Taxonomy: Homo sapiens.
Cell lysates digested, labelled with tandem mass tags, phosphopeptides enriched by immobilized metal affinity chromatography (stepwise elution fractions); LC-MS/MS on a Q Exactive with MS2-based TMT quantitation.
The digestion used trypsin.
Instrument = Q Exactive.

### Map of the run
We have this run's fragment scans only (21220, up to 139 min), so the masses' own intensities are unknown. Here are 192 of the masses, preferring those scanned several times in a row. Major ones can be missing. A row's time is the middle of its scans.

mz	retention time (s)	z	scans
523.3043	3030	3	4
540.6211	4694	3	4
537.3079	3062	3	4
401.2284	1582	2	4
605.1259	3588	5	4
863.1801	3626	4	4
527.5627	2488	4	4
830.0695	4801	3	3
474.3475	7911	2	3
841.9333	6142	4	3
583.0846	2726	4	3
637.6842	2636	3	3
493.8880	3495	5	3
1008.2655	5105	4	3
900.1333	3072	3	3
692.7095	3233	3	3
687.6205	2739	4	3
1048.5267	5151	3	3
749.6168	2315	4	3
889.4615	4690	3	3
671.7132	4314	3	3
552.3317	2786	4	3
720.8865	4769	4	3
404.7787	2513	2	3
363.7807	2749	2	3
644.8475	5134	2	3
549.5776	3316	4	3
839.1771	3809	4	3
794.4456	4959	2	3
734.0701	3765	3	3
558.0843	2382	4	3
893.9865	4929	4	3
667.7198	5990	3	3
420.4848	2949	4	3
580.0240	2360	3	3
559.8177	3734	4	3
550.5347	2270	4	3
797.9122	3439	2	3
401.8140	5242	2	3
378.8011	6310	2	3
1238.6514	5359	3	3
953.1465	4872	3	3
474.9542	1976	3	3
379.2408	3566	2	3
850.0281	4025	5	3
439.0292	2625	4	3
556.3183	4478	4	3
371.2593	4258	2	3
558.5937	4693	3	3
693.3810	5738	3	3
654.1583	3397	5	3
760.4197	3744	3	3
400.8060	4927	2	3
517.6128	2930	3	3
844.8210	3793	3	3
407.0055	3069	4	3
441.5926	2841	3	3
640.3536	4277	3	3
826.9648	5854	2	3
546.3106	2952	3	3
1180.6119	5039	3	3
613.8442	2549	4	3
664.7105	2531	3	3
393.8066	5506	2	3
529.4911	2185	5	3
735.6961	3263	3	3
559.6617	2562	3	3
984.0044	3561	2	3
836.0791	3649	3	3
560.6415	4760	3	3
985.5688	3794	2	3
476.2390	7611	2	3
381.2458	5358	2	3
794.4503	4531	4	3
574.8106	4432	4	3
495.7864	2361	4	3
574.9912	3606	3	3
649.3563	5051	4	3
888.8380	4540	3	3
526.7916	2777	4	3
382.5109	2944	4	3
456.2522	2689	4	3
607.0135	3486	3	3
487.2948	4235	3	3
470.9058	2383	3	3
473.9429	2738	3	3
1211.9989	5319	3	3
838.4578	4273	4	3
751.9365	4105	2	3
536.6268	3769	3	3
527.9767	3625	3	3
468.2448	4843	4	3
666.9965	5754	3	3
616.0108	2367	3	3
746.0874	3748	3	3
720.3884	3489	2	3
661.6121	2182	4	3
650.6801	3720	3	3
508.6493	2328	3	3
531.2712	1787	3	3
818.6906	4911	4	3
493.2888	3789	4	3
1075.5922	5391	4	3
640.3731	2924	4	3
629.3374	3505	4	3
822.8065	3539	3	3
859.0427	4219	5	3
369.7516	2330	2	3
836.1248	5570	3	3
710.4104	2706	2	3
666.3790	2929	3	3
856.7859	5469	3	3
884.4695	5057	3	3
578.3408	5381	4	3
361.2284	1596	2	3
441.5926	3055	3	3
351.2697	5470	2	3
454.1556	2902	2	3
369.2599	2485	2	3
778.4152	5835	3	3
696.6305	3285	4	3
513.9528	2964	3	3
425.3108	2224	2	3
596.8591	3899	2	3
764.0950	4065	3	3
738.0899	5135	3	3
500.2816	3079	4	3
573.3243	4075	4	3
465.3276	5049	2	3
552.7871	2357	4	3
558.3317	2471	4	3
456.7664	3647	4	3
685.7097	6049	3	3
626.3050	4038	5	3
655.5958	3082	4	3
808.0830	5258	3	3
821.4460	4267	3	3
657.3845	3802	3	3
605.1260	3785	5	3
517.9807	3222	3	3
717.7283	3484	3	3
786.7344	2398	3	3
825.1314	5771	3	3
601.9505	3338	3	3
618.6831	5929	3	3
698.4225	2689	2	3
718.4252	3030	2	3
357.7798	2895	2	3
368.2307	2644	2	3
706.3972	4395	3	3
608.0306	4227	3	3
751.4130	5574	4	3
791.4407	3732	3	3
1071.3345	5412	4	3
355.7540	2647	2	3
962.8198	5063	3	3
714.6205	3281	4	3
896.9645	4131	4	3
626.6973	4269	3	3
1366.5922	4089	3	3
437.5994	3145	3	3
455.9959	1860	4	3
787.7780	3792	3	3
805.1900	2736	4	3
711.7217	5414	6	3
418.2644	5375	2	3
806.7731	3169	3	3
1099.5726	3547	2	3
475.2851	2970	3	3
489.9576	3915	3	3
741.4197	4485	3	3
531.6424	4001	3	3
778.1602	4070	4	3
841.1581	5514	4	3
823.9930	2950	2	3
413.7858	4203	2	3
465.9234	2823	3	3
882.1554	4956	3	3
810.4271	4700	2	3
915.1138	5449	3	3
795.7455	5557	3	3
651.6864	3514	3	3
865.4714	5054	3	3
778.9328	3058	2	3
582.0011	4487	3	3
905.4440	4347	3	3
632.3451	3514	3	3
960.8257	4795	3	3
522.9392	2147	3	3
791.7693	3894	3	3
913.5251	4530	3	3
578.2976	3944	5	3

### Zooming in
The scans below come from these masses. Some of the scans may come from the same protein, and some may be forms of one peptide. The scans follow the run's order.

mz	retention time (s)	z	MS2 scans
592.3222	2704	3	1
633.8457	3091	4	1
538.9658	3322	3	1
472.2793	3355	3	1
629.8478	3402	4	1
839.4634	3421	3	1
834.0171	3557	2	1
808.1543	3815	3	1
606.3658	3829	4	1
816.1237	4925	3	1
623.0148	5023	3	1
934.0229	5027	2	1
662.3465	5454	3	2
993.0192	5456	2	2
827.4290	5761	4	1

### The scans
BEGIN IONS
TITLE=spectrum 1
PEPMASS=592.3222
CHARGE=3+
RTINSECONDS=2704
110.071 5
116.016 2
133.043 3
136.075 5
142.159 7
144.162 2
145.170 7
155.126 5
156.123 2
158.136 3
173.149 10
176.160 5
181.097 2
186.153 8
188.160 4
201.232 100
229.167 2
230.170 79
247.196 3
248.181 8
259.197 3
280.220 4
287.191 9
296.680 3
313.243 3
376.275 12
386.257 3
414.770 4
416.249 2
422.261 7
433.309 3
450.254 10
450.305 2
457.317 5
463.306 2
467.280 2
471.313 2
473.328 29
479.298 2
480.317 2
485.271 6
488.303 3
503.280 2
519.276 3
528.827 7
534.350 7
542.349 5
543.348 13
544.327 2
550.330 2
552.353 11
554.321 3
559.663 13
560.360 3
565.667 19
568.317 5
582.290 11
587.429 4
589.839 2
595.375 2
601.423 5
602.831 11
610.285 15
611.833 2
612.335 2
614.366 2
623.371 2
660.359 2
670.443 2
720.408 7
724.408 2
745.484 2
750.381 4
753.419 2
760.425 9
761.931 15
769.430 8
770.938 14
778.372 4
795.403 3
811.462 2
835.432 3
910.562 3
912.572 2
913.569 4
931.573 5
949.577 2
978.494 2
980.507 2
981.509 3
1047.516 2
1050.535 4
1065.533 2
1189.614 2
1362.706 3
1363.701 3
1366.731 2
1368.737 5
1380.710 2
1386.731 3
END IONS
Candidates:
  [TMT6plex]-GYC[Carbamidomethyl]PAK[TMT6plex]S[Phospho]PK[TMT6plex] (99%)
From: AF4/FMR2 family member 1 (AFF1, P51825)
Ion assignments: imm. C(cam) at 133.043, imm. Y at 136.075, tag ion at 230.170, a1 at 259.197, b1 at 287.191, y1 at 376.275, a2 at 422.261, b2 at 450.254, y4-H3PO4(2+) at 450.305, y2 at 473.328, y6-H3PO4(2+) at 534.350, y3-H3PO4 at 542.349, parent-H3PO4(3+) at 559.663, b6(2+) at 568.317, a3 at 582.290, b7-H3PO4(2+) at 602.831, b3 at 610.285, y7-H3PO4(2+) at 614.366, a5 at 750.381, b5 at 778.372

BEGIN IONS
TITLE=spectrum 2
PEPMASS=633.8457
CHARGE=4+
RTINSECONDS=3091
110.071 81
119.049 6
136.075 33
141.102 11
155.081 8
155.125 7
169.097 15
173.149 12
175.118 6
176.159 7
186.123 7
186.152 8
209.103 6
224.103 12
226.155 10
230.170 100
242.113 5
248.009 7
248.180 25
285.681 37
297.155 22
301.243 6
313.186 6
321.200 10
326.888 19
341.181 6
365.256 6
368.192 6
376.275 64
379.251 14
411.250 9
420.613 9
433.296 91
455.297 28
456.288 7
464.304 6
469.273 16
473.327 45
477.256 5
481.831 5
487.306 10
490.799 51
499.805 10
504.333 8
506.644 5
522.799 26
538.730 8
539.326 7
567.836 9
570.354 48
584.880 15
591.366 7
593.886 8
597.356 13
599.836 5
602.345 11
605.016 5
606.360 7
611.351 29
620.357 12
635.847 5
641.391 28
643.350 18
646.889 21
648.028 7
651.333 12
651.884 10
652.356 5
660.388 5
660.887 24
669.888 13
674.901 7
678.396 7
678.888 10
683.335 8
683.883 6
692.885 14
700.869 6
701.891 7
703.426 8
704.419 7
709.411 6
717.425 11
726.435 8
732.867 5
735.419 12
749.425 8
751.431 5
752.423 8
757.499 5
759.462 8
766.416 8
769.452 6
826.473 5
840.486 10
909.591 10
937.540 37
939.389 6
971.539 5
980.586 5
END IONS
Candidates:
  [TMT6plex]-M[Oxidation]SK[TMT6plex]PGS[Phospho]PGSVIPAQAHGK[TMT6plex] (95%)
From: Inactive histone-lysine N-methyltransferase 2E (KMT2E, Q8IZD2)
Ion assignments: imm. H at 110.071, internal-PGS-H2O at 224.103, tag ion at 230.170, internal-PGS at 242.113, y3(2+) at 285.681, internal-PAQ at 297.155, y7(3+) at 313.186, y4(2+) at 321.200, internal-PGSV at 341.181, internal-PAQA at 368.192, y1 at 376.275, b3(2+) at 411.250, y2 at 433.296, y7(2+) at 469.273, b6-H3PO4(2+) at 522.799, y3 at 570.354, b8-H3PO4(2+) at 599.836, y4 at 641.391, b9-H3PO4(2+) at 643.350, b9-H2O(2+) at 683.335, b10-H3PO4(2+) at 692.885, b10-H2O(2+) at 732.867, b11-H3PO4(2+) at 749.425, y5-NH3 at 752.423, b3-CH4SO at 757.499, y5 at 769.452, y6 at 840.486, y7 at 937.540

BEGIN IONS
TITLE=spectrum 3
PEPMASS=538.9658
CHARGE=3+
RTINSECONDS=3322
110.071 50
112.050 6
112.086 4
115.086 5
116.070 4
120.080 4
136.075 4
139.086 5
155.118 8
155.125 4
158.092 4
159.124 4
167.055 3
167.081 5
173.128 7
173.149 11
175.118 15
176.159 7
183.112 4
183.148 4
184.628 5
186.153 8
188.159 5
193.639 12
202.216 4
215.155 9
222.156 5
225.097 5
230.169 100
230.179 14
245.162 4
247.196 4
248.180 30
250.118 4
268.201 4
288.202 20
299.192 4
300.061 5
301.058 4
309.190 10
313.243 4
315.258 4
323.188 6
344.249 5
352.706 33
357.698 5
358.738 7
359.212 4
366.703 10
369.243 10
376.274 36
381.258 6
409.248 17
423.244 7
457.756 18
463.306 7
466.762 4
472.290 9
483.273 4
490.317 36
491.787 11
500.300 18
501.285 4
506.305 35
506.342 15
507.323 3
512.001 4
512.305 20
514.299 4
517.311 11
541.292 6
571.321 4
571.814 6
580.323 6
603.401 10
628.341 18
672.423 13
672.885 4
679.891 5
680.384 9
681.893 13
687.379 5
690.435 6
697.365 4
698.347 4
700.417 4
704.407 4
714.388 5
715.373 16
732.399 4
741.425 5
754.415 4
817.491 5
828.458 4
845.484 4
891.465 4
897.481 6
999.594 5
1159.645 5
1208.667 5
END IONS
Candidates:
  [TMT6plex]-RMQSLS[Phospho]LNK[TMT6plex] (99%)
From: 28 kDa heat- and acid-stable phosphoprotein (PDAP1, Q13442)
Ion assignments: imm. R-NH3 at 112.086, b1(2+) at 193.639, tag ion at 230.169, b3(2+) at 323.188, b4-H2O(2+) at 357.698, b4(2+) at 366.703, y1 at 376.274, b5(2+) at 423.244, b6-H3PO4(2+) at 457.756, y2 at 490.317, parent-H3PO4(3+) at 506.305, b7-H3PO4(2+) at 514.299, b2 at 517.311, b8-H3PO4(2+) at 571.321, y3 at 603.401, b3-NH3 at 628.341, y4-H3PO4 at 672.423, a4 at 704.407, b4-H2O at 714.388, b4-NH3 at 715.373, b4 at 732.399, a5 at 817.491, b5-NH3 at 828.458, b5 at 845.484

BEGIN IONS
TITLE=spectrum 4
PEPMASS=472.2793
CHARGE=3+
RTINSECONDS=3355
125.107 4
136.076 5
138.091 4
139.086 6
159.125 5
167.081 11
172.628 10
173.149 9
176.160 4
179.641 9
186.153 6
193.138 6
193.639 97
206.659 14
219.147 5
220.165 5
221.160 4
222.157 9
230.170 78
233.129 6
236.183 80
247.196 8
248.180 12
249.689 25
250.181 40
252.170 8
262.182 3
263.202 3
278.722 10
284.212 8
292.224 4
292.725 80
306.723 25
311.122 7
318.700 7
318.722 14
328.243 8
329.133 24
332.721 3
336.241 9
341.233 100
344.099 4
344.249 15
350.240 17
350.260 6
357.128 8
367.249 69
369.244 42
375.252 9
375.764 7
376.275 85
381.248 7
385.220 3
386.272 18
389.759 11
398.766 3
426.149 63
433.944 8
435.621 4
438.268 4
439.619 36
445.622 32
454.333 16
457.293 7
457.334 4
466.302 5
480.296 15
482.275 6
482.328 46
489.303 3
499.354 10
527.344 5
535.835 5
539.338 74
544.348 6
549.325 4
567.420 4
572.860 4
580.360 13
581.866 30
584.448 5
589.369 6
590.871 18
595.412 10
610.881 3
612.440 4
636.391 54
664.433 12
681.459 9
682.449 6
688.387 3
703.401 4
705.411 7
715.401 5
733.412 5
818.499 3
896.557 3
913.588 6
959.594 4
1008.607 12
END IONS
Candidates:
  [TMT6plex]-RLIS[Phospho]PYK[TMT6plex] (55%)
  other (45%)
From: Histone acetyltransferase type B catalytic subunit (HAT1, O14929), if the peptide is right
Ion assignments: imm. Y at 136.076, b1(2+) at 193.639, tag ion at 230.170, b2(2+) at 250.181, b3(2+) at 306.723, y3(2+) at 318.700, b4-H3PO4(2+) at 341.233, y1 at 376.275, b1 at 386.272, b5-H3PO4(2+) at 389.759, parent-H3PO4(3+) at 439.619, b2-NH3 at 482.328, b2 at 499.354, y2 at 539.338, a3 at 584.448, b3-NH3 at 595.412, b3 at 612.440, y3 at 636.391, b4-H3PO4 at 681.459, y4-H3PO4 at 705.411, y5-H3PO4 at 818.499

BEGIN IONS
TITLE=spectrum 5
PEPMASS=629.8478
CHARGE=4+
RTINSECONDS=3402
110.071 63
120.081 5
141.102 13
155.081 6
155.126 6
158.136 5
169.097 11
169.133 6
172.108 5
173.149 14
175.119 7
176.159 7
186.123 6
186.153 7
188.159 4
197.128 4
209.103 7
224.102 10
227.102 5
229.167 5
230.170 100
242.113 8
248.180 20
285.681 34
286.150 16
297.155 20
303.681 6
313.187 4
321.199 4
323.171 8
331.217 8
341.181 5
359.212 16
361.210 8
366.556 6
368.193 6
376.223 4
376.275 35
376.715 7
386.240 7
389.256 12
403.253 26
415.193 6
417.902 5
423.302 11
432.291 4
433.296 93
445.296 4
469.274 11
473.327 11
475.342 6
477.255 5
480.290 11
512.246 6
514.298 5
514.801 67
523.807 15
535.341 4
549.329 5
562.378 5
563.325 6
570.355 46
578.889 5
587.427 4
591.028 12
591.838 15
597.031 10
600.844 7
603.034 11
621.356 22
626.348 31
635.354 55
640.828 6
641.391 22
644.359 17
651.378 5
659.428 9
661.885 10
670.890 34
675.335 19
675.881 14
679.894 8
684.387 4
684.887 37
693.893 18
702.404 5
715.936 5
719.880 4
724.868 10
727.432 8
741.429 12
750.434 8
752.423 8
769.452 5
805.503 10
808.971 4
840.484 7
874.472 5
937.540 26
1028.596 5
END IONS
Compared with scan 2, this peptide measures about 15.99 Da lighter. Shared peaks include that scan's y3(2+), y4, y4(2+), y5, y6, y7, y7(2+) and y7(3+). Shifted by that mass, divided by the ion's charge: scan 2's b3(2+) to 403.253.
Candidates:
  [TMT6plex]-MSK[TMT6plex]PGS[Phospho]PGSVIPAQAHGK[TMT6plex] (95%)
From: Inactive histone-lysine N-methyltransferase 2E (KMT2E, Q8IZD2)
Ion assignments: imm. H at 110.071, internal-PA-CO at 141.102, internal-PG at 155.081, internal-PA at 169.097, internal-AH at 209.103, internal-PGS-H2O at 224.102, tag ion at 230.170, internal-PGS at 242.113, y3(2+) at 285.681, internal-PAQ at 297.155, y7(3+) at 313.187, y4(2+) at 321.199, internal-PGSV at 341.181, b1 at 361.210, internal-PAQA at 368.193, y1 at 376.275, y5-NH3(2+) at 376.715, b3(2+) at 403.253, y2 at 433.296, internal-SK[TMT6plex] at 445.296, y7(2+) at 469.274, b5(2+) at 480.290, b6-H3PO4(2+) at 514.801, b7-H3PO4(2+) at 563.325, y3 at 570.355, b8-H3PO4(2+) at 591.838, b9-H3PO4(2+) at 635.354, b8(2+) at 640.828, y4 at 641.391, b9-H2O(2+) at 675.335, b10-H3PO4(2+) at 684.887, b10-H2O(2+) at 724.868, b11-H3PO4(2+) at 741.429, y5-NH3 at 752.423, y5 at 769.452, b3 at 805.503, y6 at 840.484, y7 at 937.540, b6-H3PO4 at 1028.596

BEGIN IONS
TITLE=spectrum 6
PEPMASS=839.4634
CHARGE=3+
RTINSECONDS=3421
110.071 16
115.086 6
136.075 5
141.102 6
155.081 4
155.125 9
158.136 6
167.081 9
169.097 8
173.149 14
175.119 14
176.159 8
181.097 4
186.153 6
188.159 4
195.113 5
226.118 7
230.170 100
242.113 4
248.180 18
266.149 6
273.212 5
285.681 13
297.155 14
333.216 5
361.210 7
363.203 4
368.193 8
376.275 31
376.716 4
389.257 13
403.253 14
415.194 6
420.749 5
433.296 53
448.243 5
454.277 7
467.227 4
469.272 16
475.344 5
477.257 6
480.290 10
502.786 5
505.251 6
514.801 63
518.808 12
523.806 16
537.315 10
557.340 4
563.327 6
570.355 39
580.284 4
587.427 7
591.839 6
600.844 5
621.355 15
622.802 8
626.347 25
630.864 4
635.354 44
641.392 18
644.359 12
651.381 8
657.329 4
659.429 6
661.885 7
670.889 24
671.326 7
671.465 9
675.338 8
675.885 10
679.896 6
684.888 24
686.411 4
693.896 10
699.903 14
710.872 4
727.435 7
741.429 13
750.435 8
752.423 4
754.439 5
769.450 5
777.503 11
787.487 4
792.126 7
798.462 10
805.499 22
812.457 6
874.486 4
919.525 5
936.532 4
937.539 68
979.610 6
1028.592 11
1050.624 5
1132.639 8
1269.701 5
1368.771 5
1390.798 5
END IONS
The same neutral mass as scan 5, in a different charge state and at about the same time. The peaks in common include that scan's y1, y2, y3, y3(2+), y4, y5, y7 and y7(2+).
Candidates:
  [TMT6plex]-MSK[TMT6plex]PGS[Phospho]PGSVIPAQAHGK[TMT6plex] (95%)
From: Inactive histone-lysine N-methyltransferase 2E (KMT2E, Q8IZD2)
Ion assignments: imm. H at 110.071, internal-PA-CO at 141.102, internal-PG at 155.081, internal-PA at 169.097, tag ion at 230.170, internal-PGS at 242.113, y3(2+) at 285.681, internal-PAQ at 297.155, a1 at 333.216, b1 at 361.210, internal-PAQA at 368.193, y1 at 376.275, y5-NH3(2+) at 376.716, b3(2+) at 403.253, y6(2+) at 420.749, y2 at 433.296, b2 at 448.243, y7(2+) at 469.272, b5(2+) at 480.290, internal-PAQAH at 505.251, b6-H3PO4(2+) at 514.801, b7-H3PO4(2+) at 563.327, y3 at 570.355, b8-H3PO4(2+) at 591.839, b9-H3PO4(2+) at 635.354, y4 at 641.392, b9-H2O(2+) at 675.338, b10-H3PO4(2+) at 684.888, b11-H3PO4(2+) at 741.429, y5-NH3 at 752.423, y5 at 769.450, a3 at 777.503, b3-H2O at 787.487, b3 at 805.499, y7 at 937.539, b6-H3PO4 at 1028.592, y8 at 1050.624, b9-H3PO4 at 1269.701, b10-H3PO4 at 1368.771, y12 at 1390.798

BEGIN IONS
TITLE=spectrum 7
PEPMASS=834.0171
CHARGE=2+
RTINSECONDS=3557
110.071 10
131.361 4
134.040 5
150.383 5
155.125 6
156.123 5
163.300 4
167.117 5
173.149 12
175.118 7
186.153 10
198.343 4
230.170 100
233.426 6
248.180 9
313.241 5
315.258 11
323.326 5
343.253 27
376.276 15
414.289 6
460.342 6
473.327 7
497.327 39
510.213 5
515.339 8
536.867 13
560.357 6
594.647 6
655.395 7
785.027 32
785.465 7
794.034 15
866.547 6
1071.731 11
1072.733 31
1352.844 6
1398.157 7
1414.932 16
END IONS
Candidates: unknown

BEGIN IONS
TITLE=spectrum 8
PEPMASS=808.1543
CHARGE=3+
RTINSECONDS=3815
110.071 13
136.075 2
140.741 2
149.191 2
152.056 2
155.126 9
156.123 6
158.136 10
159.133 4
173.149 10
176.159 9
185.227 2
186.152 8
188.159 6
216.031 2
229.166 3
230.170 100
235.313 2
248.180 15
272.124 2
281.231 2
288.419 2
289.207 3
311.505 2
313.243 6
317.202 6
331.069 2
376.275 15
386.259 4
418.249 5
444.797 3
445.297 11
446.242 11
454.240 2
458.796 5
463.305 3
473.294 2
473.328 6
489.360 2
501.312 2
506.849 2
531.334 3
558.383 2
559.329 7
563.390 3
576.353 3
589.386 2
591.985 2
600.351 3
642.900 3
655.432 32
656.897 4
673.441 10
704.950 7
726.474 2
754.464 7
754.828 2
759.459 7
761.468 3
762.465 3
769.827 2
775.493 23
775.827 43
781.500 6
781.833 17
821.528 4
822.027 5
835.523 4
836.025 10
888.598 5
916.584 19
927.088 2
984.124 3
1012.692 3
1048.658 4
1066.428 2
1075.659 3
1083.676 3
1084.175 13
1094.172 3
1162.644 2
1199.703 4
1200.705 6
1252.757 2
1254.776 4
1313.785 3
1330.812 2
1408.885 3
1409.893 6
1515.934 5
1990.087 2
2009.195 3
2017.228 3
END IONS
Candidates:
  [TMT6plex]-SELK[TMT6plex]PGELK[TMT6plex]PLS[Phospho]K[TMT6plex] (99%)
From: Protein sprouty homolog 2 (SPRY2, O43597)
Ion assignments: tag ion at 230.170, a1 at 289.207, b1 at 317.202, y1 at 376.275, a2 at 418.249, y2-H3PO4 at 445.297, b2 at 446.242, b4(2+) at 458.796, y5-H3PO4(2+) at 506.849, a3 at 531.334, y3-H3PO4 at 558.383, b3 at 559.329, y6-H3PO4(2+) at 563.390, b7(2+) at 600.351, y4-H3PO4 at 655.432, b8(2+) at 656.897, y9-H3PO4(2+) at 704.950, internal-PGELK[TMT6plex] at 754.464, parent-H3PO4(3+) at 775.493, parent-H3PO4(3+) iso1 at 775.827, b9(2+) at 835.523, b4 at 916.584, y5-H3PO4 at 1012.692, b7 at 1199.703, y9-H3PO4 at 1408.885, y9-H3PO4 iso1 at 1409.893

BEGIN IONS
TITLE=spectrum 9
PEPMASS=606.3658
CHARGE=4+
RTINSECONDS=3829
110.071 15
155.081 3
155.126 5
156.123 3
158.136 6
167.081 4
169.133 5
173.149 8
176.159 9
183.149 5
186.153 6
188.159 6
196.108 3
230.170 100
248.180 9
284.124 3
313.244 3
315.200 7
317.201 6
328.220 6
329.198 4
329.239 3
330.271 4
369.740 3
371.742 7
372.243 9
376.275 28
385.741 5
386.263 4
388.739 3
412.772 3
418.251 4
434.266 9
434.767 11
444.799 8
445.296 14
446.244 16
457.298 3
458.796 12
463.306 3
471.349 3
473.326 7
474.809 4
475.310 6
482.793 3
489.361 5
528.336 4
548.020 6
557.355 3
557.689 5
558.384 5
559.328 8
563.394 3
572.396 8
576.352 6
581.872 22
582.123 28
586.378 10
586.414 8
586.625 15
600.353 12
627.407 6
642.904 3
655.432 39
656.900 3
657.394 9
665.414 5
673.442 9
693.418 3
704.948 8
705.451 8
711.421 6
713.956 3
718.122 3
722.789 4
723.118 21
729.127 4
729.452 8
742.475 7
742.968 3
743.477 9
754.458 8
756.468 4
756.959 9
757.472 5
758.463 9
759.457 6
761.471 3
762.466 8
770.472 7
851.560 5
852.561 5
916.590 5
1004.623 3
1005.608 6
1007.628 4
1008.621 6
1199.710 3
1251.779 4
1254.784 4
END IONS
Same neutral mass as scan 8, in a different charge state and at about the same time. Recurring here: that scan's b2, b3, b4, b4(2+), b7, b7(2+), b8(2+) and y1.
Candidates:
  [TMT6plex]-SELK[TMT6plex]PGELK[TMT6plex]PLS[Phospho]K[TMT6plex] (99%)
From: Protein sprouty homolog 2 (SPRY2, O43597)
Ion assignments: tag ion at 230.170, internal-PGE at 284.124, b1 at 317.201, y4-H3PO4(2+) at 328.220, y1 at 376.275, a2 at 418.251, y2-H3PO4 at 445.296, b2 at 446.244, b4(2+) at 458.796, b9(3+) at 557.355, b9(3+) iso1 at 557.689, y3-H3PO4 at 558.384, b3 at 559.328, y6-H3PO4(2+) at 563.394, parent-H3PO4(4+) at 581.872, parent-H3PO4(4+) iso1 at 582.123, b7(2+) at 600.353, y4-H3PO4 at 655.432, b8(2+) at 656.900, y9-H3PO4(2+) at 704.948, y9-H3PO4(2+) iso1 at 705.451, b4 at 916.590, b7 at 1199.710

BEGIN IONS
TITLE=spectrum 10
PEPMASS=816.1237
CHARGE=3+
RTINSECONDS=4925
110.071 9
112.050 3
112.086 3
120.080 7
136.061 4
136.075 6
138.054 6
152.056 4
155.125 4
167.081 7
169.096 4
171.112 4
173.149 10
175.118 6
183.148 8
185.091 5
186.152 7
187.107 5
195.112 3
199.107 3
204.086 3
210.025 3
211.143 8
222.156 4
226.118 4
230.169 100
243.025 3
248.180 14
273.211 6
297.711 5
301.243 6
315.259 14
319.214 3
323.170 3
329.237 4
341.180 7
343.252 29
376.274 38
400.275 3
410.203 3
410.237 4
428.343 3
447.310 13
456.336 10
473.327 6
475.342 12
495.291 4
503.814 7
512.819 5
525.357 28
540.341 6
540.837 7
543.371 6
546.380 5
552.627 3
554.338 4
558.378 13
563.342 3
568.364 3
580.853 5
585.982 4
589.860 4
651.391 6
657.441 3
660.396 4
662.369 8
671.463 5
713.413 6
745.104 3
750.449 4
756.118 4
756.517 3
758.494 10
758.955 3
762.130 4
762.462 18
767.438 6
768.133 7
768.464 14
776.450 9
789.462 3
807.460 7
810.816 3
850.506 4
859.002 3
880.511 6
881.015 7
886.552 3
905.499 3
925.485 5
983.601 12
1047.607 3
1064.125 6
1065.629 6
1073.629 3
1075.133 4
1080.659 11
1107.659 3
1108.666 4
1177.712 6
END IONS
Candidates:
  [TMT6plex]-LLS[Phospho]PLRDTPPPQSLM[Oxidation]VK[TMT6plex] (45%)
  [TMT6plex]-LLSPLRDT[Phospho]PPPQSLM[Oxidation]VK[TMT6plex] (40%)
  [TMT6plex]-LLSPLRDTPPPQS[Phospho]LM[Oxidation]VK[TMT6plex] (10%)
From: AF4/FMR2 family member 1 (AFF1, P51825)
Ion assignments (top candidate): imm. R-NH3 at 112.086, tag ion at 230.169, a1 at 315.259, internal-PPQ at 323.170, b1 at 343.252, y1 at 376.274, internal-PPQS at 410.203, a2 at 428.343, b2 at 456.336, y2 at 475.342, b6(2+) at 495.291, b7-H3PO4(2+) at 503.814, b3-H3PO4 at 525.357, b8-H3PO4(2+) at 554.338, y3-CH4SO at 558.378, b10-H3PO4(2+) at 651.391, y4-CH4SO at 671.463, y5-CH4SO at 758.494, b13-H3PO4(2+) at 807.460, y6-CH4SO at 886.552, y7-CH4SO at 983.601, y7 at 1047.607, y8-CH4SO at 1080.659, b8-H3PO4 at 1107.659, b8-H3PO4 iso1 at 1108.666, y9-CH4SO at 1177.712

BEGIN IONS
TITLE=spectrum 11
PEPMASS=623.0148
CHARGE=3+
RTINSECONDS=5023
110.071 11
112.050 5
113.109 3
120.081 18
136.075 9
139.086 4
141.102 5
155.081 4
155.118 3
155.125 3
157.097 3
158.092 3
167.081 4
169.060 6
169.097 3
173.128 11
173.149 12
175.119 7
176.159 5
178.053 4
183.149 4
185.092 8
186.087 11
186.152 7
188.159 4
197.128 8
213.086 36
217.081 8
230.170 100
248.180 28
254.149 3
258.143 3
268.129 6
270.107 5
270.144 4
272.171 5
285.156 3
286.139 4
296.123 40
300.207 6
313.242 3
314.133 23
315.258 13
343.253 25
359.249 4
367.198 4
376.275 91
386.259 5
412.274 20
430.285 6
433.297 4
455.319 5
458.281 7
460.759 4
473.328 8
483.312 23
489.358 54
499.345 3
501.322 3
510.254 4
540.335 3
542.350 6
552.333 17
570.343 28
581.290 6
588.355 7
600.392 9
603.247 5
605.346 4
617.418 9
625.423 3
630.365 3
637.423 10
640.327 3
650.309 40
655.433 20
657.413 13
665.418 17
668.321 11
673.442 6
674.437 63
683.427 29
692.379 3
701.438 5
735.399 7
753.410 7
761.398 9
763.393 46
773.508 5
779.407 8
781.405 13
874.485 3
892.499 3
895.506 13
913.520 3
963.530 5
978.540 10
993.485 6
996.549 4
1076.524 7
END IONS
Candidates:
  [TMT6plex]-LS[Phospho]ASLPDTVGQLK[TMT6plex] (98%)
From: Ubiquitin domain-containing protein 1 (UBTD1, Q9HAC8)
Ion assignments: internal-VG at 157.097, internal-GQ-CO at 158.092, internal-PD-CO at 185.092, internal-GQ at 186.087, internal-PD at 213.086, internal-DT at 217.081, tag ion at 230.170, internal-TVG at 258.143, internal-VGQ at 285.156, internal-PDT-H2O at 296.123, internal-PDT at 314.133, a1 at 315.258, b1 at 343.253, y1-NH3 at 359.249, y1 at 376.275, b2-H3PO4 at 412.274, b3-H3PO4 at 483.312, y2 at 489.358, b2 at 510.254, b4-H3PO4 at 570.343, b3 at 581.290, y3-NH3 at 600.392, y3 at 617.418, a4 at 640.327, b4-H2O at 650.309, y4-NH3 at 657.413, b4 at 668.321, y4 at 674.437, b5-H3PO4 at 683.427, a5 at 753.410, b5-H2O at 763.393, y5 at 773.508, b5 at 781.405, b7-H3PO4 at 895.506, b7 at 993.485, b8-H3PO4 at 996.549, b8-H2O at 1076.524

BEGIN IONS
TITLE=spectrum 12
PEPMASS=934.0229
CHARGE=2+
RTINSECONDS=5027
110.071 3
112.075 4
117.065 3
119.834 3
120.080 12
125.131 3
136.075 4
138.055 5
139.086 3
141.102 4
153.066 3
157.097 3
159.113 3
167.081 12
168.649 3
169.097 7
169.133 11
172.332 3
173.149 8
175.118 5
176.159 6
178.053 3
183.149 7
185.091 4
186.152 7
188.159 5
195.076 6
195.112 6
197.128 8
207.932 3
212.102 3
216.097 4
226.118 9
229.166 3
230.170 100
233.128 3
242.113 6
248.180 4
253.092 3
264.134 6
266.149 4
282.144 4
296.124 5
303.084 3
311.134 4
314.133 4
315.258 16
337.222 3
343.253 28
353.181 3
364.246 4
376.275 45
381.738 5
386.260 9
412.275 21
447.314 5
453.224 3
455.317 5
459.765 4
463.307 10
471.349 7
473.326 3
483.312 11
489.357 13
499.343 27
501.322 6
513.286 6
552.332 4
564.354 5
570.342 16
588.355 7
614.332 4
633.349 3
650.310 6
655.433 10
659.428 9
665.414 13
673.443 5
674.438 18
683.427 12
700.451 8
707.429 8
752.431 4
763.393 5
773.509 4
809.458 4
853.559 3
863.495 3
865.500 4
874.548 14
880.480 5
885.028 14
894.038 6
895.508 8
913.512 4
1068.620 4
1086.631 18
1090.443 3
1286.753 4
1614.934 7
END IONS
The same neutral mass as scan 11, in a different charge state and at about the same time. The peaks in common include scan 11's b1, y1, y2, y4 and y5.
Candidates:
  [TMT6plex]-LS[Phospho]ASLPDTVGQLK[TMT6plex] (95%)
From: Ubiquitin domain-containing protein 1 (UBTD1, Q9HAC8)
Ion assignments: tag ion at 230.170, internal-PDT-H2O at 296.124, internal-PDT at 314.133, a1 at 315.258, b1 at 343.253, y1 at 376.275, b2-H3PO4 at 412.275, y2-H2O at 471.349, b3-H3PO4 at 483.312, y2 at 489.357, b4-H3PO4 at 570.342, b4-H2O at 650.310, y4 at 674.438, b5-H3PO4 at 683.427, b5-H2O at 763.393, y5 at 773.509, y6 at 874.548, parent-H3PO4(2+) at 885.028, b7-H3PO4 at 895.508, y8-H2O at 1068.620, y8 at 1086.631, y10 at 1286.753

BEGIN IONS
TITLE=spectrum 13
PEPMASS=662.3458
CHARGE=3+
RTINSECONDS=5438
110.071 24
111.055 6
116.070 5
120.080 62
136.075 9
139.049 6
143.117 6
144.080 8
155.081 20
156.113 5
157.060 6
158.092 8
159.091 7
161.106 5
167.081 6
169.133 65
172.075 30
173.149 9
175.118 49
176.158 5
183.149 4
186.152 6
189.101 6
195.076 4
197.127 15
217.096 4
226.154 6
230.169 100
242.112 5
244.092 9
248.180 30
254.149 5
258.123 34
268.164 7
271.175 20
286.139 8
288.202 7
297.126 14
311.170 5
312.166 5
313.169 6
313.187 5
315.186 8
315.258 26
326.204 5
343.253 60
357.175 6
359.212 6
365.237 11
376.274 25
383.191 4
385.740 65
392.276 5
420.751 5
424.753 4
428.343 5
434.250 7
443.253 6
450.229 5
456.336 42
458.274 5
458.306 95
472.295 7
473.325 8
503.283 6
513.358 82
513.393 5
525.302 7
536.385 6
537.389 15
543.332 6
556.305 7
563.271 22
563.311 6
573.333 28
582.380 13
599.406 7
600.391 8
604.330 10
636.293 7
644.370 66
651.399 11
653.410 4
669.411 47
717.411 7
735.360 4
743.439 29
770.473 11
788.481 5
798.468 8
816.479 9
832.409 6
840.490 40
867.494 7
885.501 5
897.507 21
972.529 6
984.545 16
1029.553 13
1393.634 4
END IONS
Candidates:
  [TMT6plex]-LLGSS[Phospho]FSSGPVADGIIR (65%)
  [TMT6plex]-LLGSSFS[Phospho]SGPVADGIIR (25%)
From: Protein sprouty homolog 2 (SPRY2, O43597)
Ion assignments (top candidate): imm. F at 120.080, internal-GP at 155.081, y1-NH3 at 158.092, internal-PV-CO at 169.133, y1 at 175.118, internal-PV at 197.127, tag ion at 230.169, internal-SGP at 242.112, internal-ADG at 244.092, internal-GPV at 254.149, internal-PVA at 268.164, y2-NH3 at 271.175, internal-VAD at 286.139, y2 at 288.202, a1 at 315.258, b1 at 343.253, internal-ADGI at 357.175, internal-PVAD at 383.191, y8(2+) at 420.751, a2 at 428.343, b2 at 456.336, y4 at 458.306, b3 at 513.358, y5-NH3 at 556.305, y5 at 573.333, b4-H2O at 582.380, b4 at 600.391, y6 at 644.370, b5-H3PO4 at 669.411, y7 at 743.439, b6-H3PO4 at 816.479, y8 at 840.490, y9 at 897.507, y10 at 984.545

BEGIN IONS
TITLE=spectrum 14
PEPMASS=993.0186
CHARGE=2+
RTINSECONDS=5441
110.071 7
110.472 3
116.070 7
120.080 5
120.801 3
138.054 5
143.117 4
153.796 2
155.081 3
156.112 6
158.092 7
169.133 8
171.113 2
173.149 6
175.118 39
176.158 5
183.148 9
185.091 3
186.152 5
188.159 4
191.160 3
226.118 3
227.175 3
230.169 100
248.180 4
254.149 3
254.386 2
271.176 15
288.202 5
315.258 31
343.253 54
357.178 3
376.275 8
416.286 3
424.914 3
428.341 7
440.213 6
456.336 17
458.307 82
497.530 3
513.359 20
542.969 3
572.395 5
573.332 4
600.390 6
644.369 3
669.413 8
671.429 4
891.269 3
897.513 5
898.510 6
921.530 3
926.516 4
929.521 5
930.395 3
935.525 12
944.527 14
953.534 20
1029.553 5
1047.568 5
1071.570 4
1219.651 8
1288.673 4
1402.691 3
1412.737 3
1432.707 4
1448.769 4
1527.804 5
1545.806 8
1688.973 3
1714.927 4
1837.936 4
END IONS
Candidates:
  [TMT6plex]-LLGSS[Phospho]FSSGPVADGIIR (85%)
  [TMT6plex]-LLGSSFSS[Phospho]GPVADGIIR (10%)
From: Protein sprouty homolog 2 (SPRY2, O43597)
Ion assignments (top candidate): imm. F at 120.080, internal-LG-CO at 143.117, internal-GP at 155.081, y1-NH3 at 158.092, internal-LG at 171.113, y1 at 175.118, internal-II at 227.175, tag ion at 230.169, internal-GPV at 254.149, y2-NH3 at 271.176, y2 at 288.202, a1 at 315.258, b1 at 343.253, internal-ADGI at 357.178, a2 at 428.341, internal-PVADG at 440.213, b2 at 456.336, y4 at 458.307, b3 at 513.359, a4 at 572.395, y5 at 573.332, b4 at 600.390, y6 at 644.369, b5-H3PO4 at 669.413, y9 at 897.513, y9 iso1 at 898.510, b9-H3PO4 at 1047.568, y11 at 1071.570

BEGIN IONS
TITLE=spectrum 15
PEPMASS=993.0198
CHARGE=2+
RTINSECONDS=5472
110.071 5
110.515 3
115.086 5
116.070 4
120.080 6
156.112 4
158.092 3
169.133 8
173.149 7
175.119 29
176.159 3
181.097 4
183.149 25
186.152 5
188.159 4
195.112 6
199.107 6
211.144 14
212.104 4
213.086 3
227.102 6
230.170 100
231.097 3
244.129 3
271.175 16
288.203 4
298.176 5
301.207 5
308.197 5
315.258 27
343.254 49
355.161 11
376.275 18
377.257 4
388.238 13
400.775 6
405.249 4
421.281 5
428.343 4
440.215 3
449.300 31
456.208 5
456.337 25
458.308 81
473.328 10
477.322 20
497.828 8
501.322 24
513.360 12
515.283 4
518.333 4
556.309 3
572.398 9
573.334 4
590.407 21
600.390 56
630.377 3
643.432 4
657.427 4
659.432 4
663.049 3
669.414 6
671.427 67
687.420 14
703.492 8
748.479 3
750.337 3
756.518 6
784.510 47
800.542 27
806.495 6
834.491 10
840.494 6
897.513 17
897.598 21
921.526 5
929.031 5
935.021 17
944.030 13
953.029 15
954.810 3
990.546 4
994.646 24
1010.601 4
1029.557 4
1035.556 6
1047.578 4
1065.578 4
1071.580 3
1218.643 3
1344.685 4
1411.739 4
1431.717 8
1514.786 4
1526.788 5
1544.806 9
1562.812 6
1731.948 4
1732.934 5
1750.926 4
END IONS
Same precursor as scan 14. A modification may sit on another residue here, which would move the fragments between the two sites. Recurring here: that scan's b2, b3, b4, y1, y2, y4, y5 and y9.
Candidates:
  [TMT6plex]-LLGSSFSS[Phospho]GPVADGIIR (95%)
From: Protein sprouty homolog 2 (SPRY2, O43597)
Ion assignments: imm. F at 120.080, y1-NH3 at 158.092, y1 at 175.119, tag ion at 230.170, y2-NH3 at 271.175, y2 at 288.203, a1 at 315.258, b1 at 343.254, a2 at 428.343, internal-PVADG at 440.215, b2 at 456.337, y4 at 458.308, b3 at 513.360, y5-NH3 at 556.309, a4 at 572.398, y5 at 573.334, b4 at 600.390, a5 at 659.432, b5-H2O at 669.414, b5 at 687.420, a6 at 806.495, b6 at 834.491, y8 at 840.494, y9 at 897.513, b7 at 921.526, parent-H3PO4(2+) at 944.030, b8-H3PO4 at 990.546, y15-H3PO4 at 1431.717, y16-H3PO4 at 1544.806

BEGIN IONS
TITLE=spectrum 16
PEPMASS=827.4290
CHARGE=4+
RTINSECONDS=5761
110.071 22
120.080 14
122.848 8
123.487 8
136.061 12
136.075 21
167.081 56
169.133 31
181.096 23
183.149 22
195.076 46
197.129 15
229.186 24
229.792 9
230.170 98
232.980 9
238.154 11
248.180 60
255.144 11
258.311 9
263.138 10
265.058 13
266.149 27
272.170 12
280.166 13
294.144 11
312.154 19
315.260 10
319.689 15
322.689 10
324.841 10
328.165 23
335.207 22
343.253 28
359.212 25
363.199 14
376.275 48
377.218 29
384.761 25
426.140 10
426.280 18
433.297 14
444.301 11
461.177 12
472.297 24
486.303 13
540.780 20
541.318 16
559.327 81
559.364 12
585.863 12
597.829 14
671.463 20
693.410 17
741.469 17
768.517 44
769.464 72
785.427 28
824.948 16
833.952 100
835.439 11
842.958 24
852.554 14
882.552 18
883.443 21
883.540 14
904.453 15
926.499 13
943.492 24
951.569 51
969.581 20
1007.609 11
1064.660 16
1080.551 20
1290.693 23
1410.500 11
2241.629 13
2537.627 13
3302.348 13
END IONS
Candidates:
  [TMT6plex]-ELSPLISLPS[Phospho]PVPPLS[Phospho]PIHSNQQTLPR (98%)
From: AF4/FMR2 family member 1 (AFF1, P51825)
Ion assignments: imm. H at 110.071, tag ion at 230.170, y2-NH3 at 255.144, y2 at 272.170, b1 at 359.212, y6-NH3(2+) at 363.199, a2 at 444.301, internal-PS[Phospho]PV at 461.177, b2 at 472.297, y4 at 486.303, y9(2+) at 540.780, b3-H2O at 541.318, b3 at 559.327, a5 at 741.469, b5 at 769.464, y14-H3PO4(2+) at 785.427, y15-H3PO4(2+) at 833.952, b6 at 882.552, y8 at 943.492, b7-H2O at 951.569, b7 at 969.581, b8-H2O at 1064.660, y9 at 1080.551, y11 at 1290.693

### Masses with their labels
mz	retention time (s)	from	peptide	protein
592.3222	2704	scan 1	[TMT6plex]-GYC[Carbamidomethyl]PAK[TMT6plex]S[Phospho]PK[TMT6plex]	AFF1
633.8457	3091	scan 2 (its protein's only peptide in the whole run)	[TMT6plex]-M[Oxidation]SK[TMT6plex]PGS[Phospho]PGSVIPAQAHGK[TMT6plex]	KMT2E (rests on one peptide)
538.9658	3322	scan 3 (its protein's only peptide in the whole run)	[TMT6plex]-RMQSLS[Phospho]LNK[TMT6plex]	PDAP1 (rests on one peptide)
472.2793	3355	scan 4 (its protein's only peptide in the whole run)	[TMT6plex]-RLIS[Phospho]PYK[TMT6plex] (uncertain)	HAT1, if the peptide is right (rests on one peptide)
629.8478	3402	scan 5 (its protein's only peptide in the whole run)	[TMT6plex]-MSK[TMT6plex]PGS[Phospho]PGSVIPAQAHGK[TMT6plex]	KMT2E (rests on one peptide)
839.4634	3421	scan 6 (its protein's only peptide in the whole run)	[TMT6plex]-MSK[TMT6plex]PGS[Phospho]PGSVIPAQAHGK[TMT6plex]	KMT2E (rests on one peptide)
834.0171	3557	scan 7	no label	-
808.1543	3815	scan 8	[TMT6plex]-SELK[TMT6plex]PGELK[TMT6plex]PLS[Phospho]K[TMT6plex]	SPRY2
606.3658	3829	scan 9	[TMT6plex]-SELK[TMT6plex]PGELK[TMT6plex]PLS[Phospho]K[TMT6plex]	SPRY2
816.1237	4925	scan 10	[TMT6plex]-LLS[Phospho]PLRDTPPPQSLM[Oxidation]VK[TMT6plex] (site uncertain)	AFF1
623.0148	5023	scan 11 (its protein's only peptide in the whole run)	[TMT6plex]-LS[Phospho]ASLPDTVGQLK[TMT6plex]	UBTD1 (rests on one peptide)
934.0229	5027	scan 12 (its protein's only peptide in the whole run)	[TMT6plex]-LS[Phospho]ASLPDTVGQLK[TMT6plex]	UBTD1 (rests on one peptide)
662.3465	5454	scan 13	[TMT6plex]-LLGSS[Phospho]FSSGPVADGIIR (site uncertain)	SPRY2
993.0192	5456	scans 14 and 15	[TMT6plex]-LLGSSFSS[Phospho]GPVADGIIR	SPRY2
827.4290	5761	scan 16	[TMT6plex]-ELSPLISLPS[Phospho]PVPPLS[Phospho]PIHSNQQTLPR	AFF1

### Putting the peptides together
- Scans 1, 10 and 16: 3 peptides of AF4/FMR2 family member 1 (AFF1, P51825). These scans cover residues 197-223, 239-247 and 748-764 of its 1210 residues.
- Scans 8, 9, 13, 14 and 15: 2 peptides of Protein sprouty homolog 2 (SPRY2, O43597). These scans cover residues 135-151 and 156-168 of its 315 residues.